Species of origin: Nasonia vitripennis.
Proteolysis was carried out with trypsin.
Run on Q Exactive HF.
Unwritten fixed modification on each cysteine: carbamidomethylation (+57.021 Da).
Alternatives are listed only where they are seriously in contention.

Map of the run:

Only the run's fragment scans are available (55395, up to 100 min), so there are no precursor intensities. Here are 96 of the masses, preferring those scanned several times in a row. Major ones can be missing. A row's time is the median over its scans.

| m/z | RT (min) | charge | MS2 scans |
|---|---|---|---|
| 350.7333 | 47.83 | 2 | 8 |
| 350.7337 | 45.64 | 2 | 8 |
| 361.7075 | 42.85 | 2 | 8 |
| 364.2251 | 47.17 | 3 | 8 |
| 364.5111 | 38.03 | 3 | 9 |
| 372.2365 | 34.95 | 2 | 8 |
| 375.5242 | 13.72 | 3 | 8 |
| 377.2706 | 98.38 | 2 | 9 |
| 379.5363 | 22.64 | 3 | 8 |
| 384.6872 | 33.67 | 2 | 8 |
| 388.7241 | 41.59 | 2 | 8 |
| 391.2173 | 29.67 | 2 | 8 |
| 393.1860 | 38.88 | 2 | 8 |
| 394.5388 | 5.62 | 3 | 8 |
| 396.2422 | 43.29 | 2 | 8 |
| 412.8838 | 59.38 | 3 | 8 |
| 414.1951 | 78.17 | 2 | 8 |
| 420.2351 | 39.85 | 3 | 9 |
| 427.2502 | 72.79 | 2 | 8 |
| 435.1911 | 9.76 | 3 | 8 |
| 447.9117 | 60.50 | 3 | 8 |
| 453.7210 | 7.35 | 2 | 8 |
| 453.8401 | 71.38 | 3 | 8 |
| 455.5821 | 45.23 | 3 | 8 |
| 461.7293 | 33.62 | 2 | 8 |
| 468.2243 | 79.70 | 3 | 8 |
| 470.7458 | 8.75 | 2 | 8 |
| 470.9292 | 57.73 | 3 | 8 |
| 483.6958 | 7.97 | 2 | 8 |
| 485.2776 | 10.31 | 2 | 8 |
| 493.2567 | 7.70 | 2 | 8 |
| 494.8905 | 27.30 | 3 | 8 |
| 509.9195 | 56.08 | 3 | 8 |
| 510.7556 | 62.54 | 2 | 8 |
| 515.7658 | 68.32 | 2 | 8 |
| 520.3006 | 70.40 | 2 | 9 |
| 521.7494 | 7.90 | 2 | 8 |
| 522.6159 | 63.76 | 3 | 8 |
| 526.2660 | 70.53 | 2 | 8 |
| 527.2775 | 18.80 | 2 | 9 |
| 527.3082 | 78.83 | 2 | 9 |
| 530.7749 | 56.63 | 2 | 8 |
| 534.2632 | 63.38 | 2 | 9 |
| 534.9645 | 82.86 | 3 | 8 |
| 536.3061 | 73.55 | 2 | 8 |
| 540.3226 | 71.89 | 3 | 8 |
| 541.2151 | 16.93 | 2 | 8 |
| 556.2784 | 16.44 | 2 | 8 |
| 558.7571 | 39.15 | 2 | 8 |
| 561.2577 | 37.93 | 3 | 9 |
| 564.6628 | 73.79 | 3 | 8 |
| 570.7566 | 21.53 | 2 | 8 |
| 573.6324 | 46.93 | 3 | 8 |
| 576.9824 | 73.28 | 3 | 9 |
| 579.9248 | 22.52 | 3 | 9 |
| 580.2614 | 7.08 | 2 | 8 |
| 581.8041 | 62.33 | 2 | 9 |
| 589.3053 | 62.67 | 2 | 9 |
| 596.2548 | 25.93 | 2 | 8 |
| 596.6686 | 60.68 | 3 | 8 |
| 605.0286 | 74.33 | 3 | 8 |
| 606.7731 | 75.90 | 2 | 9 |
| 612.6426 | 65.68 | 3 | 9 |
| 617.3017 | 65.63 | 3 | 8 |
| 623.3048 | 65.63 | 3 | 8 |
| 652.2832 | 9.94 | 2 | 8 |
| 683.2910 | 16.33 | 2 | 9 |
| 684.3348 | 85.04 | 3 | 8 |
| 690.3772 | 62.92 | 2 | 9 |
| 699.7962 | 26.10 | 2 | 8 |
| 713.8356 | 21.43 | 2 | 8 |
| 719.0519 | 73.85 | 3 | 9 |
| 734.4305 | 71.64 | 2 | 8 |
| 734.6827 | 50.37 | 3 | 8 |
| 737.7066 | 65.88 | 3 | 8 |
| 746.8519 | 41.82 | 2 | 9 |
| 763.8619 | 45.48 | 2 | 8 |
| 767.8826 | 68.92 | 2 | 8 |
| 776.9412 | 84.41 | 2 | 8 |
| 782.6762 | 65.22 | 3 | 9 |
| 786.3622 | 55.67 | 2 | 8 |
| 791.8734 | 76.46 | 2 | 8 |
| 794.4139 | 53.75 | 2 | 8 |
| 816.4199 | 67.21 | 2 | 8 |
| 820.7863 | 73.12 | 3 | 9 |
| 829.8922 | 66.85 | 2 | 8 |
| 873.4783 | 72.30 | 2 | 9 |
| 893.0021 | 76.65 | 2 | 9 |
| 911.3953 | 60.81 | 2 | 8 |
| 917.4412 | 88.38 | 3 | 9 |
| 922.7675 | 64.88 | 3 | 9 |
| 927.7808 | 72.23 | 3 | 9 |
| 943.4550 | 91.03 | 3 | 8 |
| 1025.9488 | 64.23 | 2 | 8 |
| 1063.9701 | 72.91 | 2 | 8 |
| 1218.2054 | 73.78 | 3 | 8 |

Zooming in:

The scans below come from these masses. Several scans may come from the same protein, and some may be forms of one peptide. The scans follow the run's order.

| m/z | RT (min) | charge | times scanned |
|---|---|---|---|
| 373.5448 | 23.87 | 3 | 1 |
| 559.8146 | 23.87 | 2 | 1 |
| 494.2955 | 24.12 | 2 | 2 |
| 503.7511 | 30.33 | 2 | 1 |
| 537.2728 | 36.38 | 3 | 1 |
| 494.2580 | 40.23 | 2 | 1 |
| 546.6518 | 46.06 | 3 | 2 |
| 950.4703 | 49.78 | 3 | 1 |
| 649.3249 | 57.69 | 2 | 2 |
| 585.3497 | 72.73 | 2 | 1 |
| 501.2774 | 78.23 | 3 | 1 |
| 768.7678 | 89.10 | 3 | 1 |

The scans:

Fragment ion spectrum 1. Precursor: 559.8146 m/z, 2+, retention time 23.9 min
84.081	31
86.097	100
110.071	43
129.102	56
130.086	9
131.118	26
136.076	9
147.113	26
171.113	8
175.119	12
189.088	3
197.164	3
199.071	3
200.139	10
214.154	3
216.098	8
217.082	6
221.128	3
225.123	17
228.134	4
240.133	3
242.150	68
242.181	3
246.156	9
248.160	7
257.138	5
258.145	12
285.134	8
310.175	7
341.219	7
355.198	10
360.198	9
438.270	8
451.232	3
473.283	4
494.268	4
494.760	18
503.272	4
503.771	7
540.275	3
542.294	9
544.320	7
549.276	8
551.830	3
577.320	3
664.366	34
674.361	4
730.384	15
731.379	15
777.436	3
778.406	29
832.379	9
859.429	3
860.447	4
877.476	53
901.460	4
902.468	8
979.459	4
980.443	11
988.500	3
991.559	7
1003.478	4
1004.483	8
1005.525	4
Matched peaks: 147.113 = y1, 310.175 = y2, 438.270 = y3, 664.366 = y5, 778.406 = y6, 877.476 = y7, 1005.525 = y8, 503.272 = y8^2+, 242.150 = b2, 341.219 = b3, 129.102 = y1-H2O, 130.086 = y1-NH3, 860.447 = y7-NH3, 988.500 = y8-NH3, 494.268 = y8-H2O^2+, 494.760 = y8-NH3^2+, 225.123 = b2-NH3, 214.154 = a2, 200.139 = internal-QV-CO, 228.134 = internal-QV, 355.198 = internal-PEK, 84.081 = K-NH3 immonium, 86.097 = L/I immonium, 136.076 = Y immonium
Interpretation: IQVNPEKYK
P(correct): 99%
Source protein: Phosphate carrier protein, mitochondrial (A0A7M7GD93)
Another precursor seems to contribute: IGSEGEAIANR [z=2] - 171.113 = b2, 175.119 = y1, 258.145 = b3, 360.198 = y3, 473.283 = y4, 544.320 = y5, 730.384 = y7, 859.429 = y8, 1003.478 = y10

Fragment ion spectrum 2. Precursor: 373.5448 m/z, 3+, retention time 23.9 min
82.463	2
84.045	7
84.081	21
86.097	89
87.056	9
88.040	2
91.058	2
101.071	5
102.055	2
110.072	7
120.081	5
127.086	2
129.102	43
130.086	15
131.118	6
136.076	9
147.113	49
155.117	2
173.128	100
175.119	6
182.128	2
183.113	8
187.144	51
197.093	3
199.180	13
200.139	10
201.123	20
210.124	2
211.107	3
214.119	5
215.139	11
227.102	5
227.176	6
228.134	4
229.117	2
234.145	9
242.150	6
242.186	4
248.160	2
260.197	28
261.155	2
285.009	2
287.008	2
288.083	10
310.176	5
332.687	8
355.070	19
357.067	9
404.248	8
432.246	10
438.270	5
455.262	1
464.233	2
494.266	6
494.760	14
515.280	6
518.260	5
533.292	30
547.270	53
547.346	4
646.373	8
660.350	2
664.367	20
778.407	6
The same neutral mass as scan 1, in a different charge state and at about the same time. Shared peaks include that scan's b2, y1, y2, y3, y5 and y6.
Matched peaks: 147.113 = y1, 310.176 = y2, 438.270 = y3, 664.367 = y5, 332.687 = y5^2+, 778.407 = y6, 242.150 = b2, 455.262 = b4, 129.102 = y1-H2O, 130.086 = y1-NH3, 494.266 = y8-H2O^2+, 494.760 = y8-NH3^2+, 518.260 = internal-PEKY, 84.045 = E-H2O immonium, 84.081 = K-NH3 immonium, 86.097 = L/I immonium, 87.056 = N immonium, 101.071 = Q immonium, 102.055 = E immonium, 136.076 = Y immonium
Interpretation: IQVNPEKYK
P(correct): 99%
Source protein: Phosphate carrier protein, mitochondrial (A0A7M7GD93)

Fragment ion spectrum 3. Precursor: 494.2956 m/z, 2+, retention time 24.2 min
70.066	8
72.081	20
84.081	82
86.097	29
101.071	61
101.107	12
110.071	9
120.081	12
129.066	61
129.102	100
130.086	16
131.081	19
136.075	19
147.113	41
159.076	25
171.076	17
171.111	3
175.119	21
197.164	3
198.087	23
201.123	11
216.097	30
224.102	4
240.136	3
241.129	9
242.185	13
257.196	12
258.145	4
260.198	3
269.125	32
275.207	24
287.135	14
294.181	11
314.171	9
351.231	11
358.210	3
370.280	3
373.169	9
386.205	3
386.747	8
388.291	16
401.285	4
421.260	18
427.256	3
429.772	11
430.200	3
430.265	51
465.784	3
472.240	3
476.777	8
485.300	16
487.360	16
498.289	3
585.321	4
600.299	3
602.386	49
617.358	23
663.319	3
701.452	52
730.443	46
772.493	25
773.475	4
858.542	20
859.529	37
Matched peaks: 147.113 = y1, 275.207 = y2, 388.291 = y3, 487.360 = y4, 602.386 = y5, 701.452 = y6, 351.231 = y6^2+, 772.493 = y7, 386.747 = y7^2+, 859.529 = y8, 430.265 = y8^2+, 465.784 = y9^2+, 129.066 = b2, 216.097 = b3, 287.135 = b4, 386.205 = b5, 600.299 = b7, 129.102 = y1-H2O, 130.086 = y1-NH3, 257.196 = y2-H2O, 370.280 = y3-H2O, 421.260 = y8-H2O^2+, 198.087 = b3-H2O, 269.125 = b4-H2O, 101.071 = a2, 358.210 = a5, 131.081 = internal-AS-CO, 159.076 = internal-AS, 171.111 = internal-AV, 240.136 = internal-SAV-H2O, 242.185 = internal-LK, 258.145 = internal-SAV, 314.171 = internal-VDV, 373.169 = internal-SAVD, 427.256 = internal-VDVL, 72.081 = V immonium, 84.081 = K-NH3 immonium, 86.097 = L/I immonium, 101.107 = K immonium
Interpretation: GASAVDVLKK
P(correct): 99%
Source protein: Phosphate carrier protein, mitochondrial (A0A7M7GD93)

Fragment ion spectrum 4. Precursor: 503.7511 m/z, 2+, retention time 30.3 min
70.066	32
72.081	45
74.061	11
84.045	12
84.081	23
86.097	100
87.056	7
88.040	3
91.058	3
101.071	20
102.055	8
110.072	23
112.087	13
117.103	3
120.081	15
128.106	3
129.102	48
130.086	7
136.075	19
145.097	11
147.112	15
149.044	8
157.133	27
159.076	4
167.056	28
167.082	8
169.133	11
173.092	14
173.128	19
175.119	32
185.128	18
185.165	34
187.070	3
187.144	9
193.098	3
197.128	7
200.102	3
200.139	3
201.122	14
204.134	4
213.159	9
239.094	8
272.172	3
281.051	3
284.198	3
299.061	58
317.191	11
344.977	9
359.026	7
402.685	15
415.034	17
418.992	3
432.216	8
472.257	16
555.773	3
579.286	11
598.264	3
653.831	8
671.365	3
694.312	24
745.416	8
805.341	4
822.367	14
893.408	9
Matched peaks: 175.119 = y1, 317.191 = y3, 432.216 = y4, 579.286 = y5, 694.312 = y6, 822.367 = y7, 893.408 = y8, 185.128 = b2, 805.341 = y7-NH3, 402.685 = y7-H2O^2+, 157.133 = a2, 84.045 = Q-NH3 immonium, 86.097 = L/I immonium, 88.040 = D immonium, 101.071 = Q immonium, 112.087 = R-NH3 immonium, 120.081 = F immonium
Interpretation: LAQDFDAAR
P(correct): 99%
Source protein: Uncharacterized protein (A0A7M7QFJ0)

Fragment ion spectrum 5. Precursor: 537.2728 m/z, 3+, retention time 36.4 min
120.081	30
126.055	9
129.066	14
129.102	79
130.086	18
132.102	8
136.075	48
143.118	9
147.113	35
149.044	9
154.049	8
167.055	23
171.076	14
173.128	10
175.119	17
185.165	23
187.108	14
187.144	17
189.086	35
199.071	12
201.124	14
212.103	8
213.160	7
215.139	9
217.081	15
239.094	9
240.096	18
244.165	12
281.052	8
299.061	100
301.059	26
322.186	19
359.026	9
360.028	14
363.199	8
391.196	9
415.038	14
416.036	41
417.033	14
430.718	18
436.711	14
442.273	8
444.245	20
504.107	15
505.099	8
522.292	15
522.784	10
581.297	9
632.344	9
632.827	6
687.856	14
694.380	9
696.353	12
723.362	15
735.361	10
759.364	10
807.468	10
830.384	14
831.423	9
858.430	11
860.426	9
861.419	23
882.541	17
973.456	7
Matched peaks: 147.113 = y1, 444.245 = y4, 581.297 = y5, 694.380 = y6, 807.468 = y7, 129.102 = y1-H2O, 130.086 = y1-NH3, 240.096 = b2-NH3
Interpretation: QQSECGLLLHPAEK
P(correct): 90%
Source protein: Uncharacterized protein (A0A7M7QFJ0)
Another precursor seems to contribute: VDVDSDIGPR [z=2] - 175.119 = y1, 442.273 = y4, 759.364 = y7, 858.430 = y8, 973.456 = y9

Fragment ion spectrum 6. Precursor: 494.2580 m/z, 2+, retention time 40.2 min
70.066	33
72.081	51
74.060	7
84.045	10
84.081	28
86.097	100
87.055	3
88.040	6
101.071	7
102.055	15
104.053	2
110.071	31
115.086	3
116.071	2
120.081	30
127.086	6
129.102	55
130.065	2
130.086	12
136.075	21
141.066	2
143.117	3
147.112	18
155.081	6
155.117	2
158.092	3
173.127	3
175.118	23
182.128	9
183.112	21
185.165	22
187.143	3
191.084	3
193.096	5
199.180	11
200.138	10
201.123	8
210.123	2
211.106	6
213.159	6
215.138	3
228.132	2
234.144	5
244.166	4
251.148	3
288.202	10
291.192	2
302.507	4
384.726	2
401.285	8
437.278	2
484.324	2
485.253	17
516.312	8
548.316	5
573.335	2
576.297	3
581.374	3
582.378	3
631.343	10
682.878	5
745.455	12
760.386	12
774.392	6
Matched peaks: 175.118 = y1, 288.202 = y2, 401.285 = y3, 516.312 = y4, 631.343 = y5, 760.386 = y6, 228.132 = b2, 158.092 = y1-NH3, 210.123 = b2-H2O, 211.106 = b2-NH3, 101.071 = a1, 200.138 = a2, 485.253 = parent-H2O^2+, 72.081 = V immonium, 84.045 = E-H2O immonium, 86.097 = L/I immonium, 88.040 = D immonium, 102.055 = E immonium
Interpretation: QVEDDILR
P(correct): 99%
Source protein: Uncharacterized protein (A0A7M7QFJ0)

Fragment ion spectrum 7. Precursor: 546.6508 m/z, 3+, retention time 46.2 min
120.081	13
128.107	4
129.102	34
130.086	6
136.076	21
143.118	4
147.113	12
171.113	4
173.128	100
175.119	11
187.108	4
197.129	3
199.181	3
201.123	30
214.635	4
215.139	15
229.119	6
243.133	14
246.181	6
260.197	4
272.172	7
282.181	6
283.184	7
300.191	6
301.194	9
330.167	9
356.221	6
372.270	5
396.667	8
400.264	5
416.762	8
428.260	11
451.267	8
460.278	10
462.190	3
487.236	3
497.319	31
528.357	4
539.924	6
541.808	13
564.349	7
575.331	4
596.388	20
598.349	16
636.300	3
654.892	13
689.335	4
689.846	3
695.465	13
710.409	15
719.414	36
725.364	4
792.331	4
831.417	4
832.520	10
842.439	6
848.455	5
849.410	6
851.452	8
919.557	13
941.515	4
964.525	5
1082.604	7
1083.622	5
Matched peaks: 175.119 = y1, 272.172 = y2, 400.264 = y3, 497.319 = y4, 596.388 = y5, 832.520 = y7, 416.762 = y7^2+, 919.557 = y8, 460.278 = y8^2+, 1082.604 = y9, 541.808 = y9^2+, 598.349 = y10^2+, 654.892 = y11^2+, 719.414 = y12^2+, 201.123 = b2, 330.167 = b3, 451.267 = y8-H2O^2+, 710.409 = y12-H2O^2+, 173.128 = a2, 197.129 = internal-VP, 215.139 = internal-EL-CO, 229.119 = internal-VE, 243.133 = internal-EL, 356.221 = internal-ELL, 136.076 = Y immonium
Interpretation: TVELLYSHVVPKPR
P(correct): 99%
Source protein: Phosphate carrier protein, mitochondrial (A0A7M7GD93)

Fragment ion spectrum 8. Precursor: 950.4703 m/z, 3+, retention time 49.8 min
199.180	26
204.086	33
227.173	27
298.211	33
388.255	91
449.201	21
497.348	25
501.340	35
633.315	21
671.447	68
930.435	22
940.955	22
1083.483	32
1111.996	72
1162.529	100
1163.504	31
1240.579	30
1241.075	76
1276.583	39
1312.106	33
Matched peaks: -
Interpretation: unassigned

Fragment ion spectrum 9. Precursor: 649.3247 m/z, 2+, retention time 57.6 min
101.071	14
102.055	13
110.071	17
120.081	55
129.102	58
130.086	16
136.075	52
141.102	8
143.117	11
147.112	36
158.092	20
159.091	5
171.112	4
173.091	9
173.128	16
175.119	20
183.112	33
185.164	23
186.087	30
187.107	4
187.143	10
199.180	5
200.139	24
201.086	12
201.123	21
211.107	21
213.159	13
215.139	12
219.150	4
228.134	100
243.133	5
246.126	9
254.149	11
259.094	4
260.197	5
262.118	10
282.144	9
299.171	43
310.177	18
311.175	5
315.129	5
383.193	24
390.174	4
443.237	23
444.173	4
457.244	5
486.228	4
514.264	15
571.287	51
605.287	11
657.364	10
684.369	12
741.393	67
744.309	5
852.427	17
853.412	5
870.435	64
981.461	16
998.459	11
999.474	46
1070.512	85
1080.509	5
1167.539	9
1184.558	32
Matched peaks: 147.112 = y1, 310.177 = y2, 457.244 = y3, 514.264 = y4, 571.287 = y5, 684.369 = y6, 741.393 = y7, 870.435 = y8, 999.474 = y9, 1070.512 = y10, 1184.558 = y11, 228.134 = b2, 299.171 = b3, 129.102 = y1-H2O, 130.086 = y1-NH3, 852.427 = y8-H2O, 853.412 = y8-NH3, 981.461 = y9-H2O, 1167.539 = y11-NH3, 211.107 = b2-NH3, 282.144 = b3-NH3, 200.139 = a2, 143.117 = internal-GL-CO, 158.092 = internal-NA-CO, 171.112 = internal-GL, 173.091 = internal-AE-CO, 186.087 = internal-NA, 201.086 = internal-AE, 259.094 = internal-EE, 262.118 = internal-GGF, 315.129 = internal-NAE, 444.173 = internal-NAEE, 102.055 = E immonium, 120.081 = F immonium, 136.075 = Y immonium
Interpretation: INAEEGLGGFYK
P(correct): 99%
Source protein: Phosphate carrier protein, mitochondrial (A0A7M7GD93)

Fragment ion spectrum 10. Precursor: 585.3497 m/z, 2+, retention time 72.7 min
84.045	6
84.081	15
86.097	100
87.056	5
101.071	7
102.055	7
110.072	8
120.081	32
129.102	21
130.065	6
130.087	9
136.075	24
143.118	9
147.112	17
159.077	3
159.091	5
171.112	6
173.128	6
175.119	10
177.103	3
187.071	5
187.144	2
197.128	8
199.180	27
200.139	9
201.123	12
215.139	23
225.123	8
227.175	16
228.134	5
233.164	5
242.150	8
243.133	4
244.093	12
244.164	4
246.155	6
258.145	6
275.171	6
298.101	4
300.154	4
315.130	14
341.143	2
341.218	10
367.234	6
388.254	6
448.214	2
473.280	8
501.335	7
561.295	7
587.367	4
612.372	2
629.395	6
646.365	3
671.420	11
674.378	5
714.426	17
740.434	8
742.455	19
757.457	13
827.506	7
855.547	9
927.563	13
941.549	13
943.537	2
Matched peaks: 147.112 = y1, 275.171 = y2, 388.254 = y3, 501.335 = y4, 629.395 = y5, 757.457 = y6, 927.563 = y8, 243.133 = b2, 300.154 = b3, 129.102 = y1-H2O, 130.087 = y1-NH3, 258.145 = y2-NH3, 612.372 = y5-NH3, 740.434 = y6-NH3, 225.123 = b2-H2O, 102.055 = a1, 215.139 = a2, 84.045 = E-H2O immonium, 84.081 = K-NH3 immonium, 86.097 = L/I immonium, 101.071 = Q immonium
Interpretation: ELGLQQLLQK
P(correct): 99%
Source protein: Uncharacterized protein (A0A7M7QFJ0)

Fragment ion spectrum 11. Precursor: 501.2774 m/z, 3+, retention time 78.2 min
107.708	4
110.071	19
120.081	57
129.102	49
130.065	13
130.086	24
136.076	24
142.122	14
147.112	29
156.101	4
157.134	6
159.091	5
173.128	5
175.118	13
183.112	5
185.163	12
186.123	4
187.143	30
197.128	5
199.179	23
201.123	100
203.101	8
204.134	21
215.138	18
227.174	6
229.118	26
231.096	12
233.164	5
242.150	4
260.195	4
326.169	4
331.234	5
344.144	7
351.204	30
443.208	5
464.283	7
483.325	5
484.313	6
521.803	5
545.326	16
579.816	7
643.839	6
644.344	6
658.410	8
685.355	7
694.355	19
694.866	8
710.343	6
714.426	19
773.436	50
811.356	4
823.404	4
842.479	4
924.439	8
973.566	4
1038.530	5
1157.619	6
Matched peaks: 147.112 = y1, 204.134 = y2, 351.204 = y3, 464.283 = y4, 714.426 = y6, 842.479 = y7, 521.803 = y9^2+, 1157.619 = y10, 643.839 = y11^2+, 694.355 = y12^2+, 215.138 = b2, 924.439 = b8, 129.102 = y1-H2O, 130.086 = y1-NH3, 186.123 = y2-H2O, 685.355 = y12-H2O^2+, 197.128 = b2-H2O, 326.169 = b3-H2O, 187.143 = a2, 110.071 = H immonium, 120.081 = F immonium, 644.344 = y11^2+ M+1
Interpretation: ITEDSLQHLIFGK via the M+1 peak
P(correct): 99%
Source protein: Uncharacterized protein (A0A7M7QFJ0)

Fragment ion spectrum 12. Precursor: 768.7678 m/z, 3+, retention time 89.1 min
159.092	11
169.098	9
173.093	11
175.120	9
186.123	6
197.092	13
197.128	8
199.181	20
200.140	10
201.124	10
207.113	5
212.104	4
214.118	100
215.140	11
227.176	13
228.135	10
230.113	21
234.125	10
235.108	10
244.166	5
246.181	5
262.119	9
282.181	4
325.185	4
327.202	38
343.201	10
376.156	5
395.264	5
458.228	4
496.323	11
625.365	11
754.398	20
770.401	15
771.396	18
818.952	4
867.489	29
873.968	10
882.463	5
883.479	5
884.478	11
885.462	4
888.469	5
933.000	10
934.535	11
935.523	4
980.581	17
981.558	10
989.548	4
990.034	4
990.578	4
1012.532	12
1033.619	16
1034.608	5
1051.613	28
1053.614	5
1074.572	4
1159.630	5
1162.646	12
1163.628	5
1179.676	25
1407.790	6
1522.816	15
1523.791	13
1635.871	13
Matched peaks: 246.181 = y2, 496.323 = y4, 625.365 = y5, 754.398 = y6, 867.489 = y7, 980.581 = y8, 1051.613 = y9, 1179.676 = y10, 1407.790 = y12, 1522.816 = y13, 1635.871 = y14, 933.000 = y16^2+, 989.548 = y17^2+, 214.118 = b2, 327.202 = b3, 1012.532 = b9, 1033.619 = y9-H2O, 1034.608 = y9-NH3, 1162.646 = y10-NH3, 873.968 = y15-NH3^2+, 197.092 = b2-NH3, 186.123 = a2, 197.128 = internal-LT-H2O, 199.181 = internal-IL-CO, 200.140 = internal-NI-CO, 212.104 = internal-TQ-H2O, 215.140 = internal-LT, 227.176 = internal-IL, 228.135 = internal-NI, 230.113 = internal-TQ
Interpretation: VNILTQLDDIQALLEEHIVK
P(correct): 99%
Source protein: Uncharacterized protein (A0A7M7QFJ0)

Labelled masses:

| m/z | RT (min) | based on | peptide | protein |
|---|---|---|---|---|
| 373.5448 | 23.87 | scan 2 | IQVNPEKYK | Phosphate carrier protein, mitochondrial (A0A7M7GD93) |
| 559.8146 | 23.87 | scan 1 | IQVNPEKYK | Phosphate carrier protein, mitochondrial (A0A7M7GD93) |
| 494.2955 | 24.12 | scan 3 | GASAVDVLKK | Phosphate carrier protein, mitochondrial (A0A7M7GD93) |
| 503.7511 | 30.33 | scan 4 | LAQDFDAAR | Uncharacterized protein (A0A7M7QFJ0) |
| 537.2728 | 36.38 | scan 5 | QQSECGLLLHPAEK | Uncharacterized protein (A0A7M7QFJ0) |
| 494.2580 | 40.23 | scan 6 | QVEDDILR | Uncharacterized protein (A0A7M7QFJ0) |
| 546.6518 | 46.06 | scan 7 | TVELLYSHVVPKPR | Phosphate carrier protein, mitochondrial (A0A7M7GD93) |
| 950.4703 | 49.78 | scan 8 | unlabelled | - |
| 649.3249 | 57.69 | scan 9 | INAEEGLGGFYK | Phosphate carrier protein, mitochondrial (A0A7M7GD93) |
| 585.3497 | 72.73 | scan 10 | ELGLQQLLQK | Uncharacterized protein (A0A7M7QFJ0) |
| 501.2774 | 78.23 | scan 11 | ITEDSLQHLIFGK via the M+1 peak | Uncharacterized protein (A0A7M7QFJ0) |
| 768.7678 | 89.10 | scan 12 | VNILTQLDDIQALLEEHIVK | Uncharacterized protein (A0A7M7QFJ0) |

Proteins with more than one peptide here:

- Scans 1, 2, 3, 7 and 9: 4 peptides of Phosphate carrier protein, mitochondrial (A0A7M7GD93). These scans cover residues 68-76, 182-193, 216-229 and 271-280 of its 336 residues.
- Scans 4, 5, 6, 10, 11 and 12: 6 peptides of Uncharacterized protein (A0A7M7QFJ0). These scans cover residues 77-90, 830-839, 859-878, 2177-2189, 3062-3069 and 3261-3269 of its 3942 residues.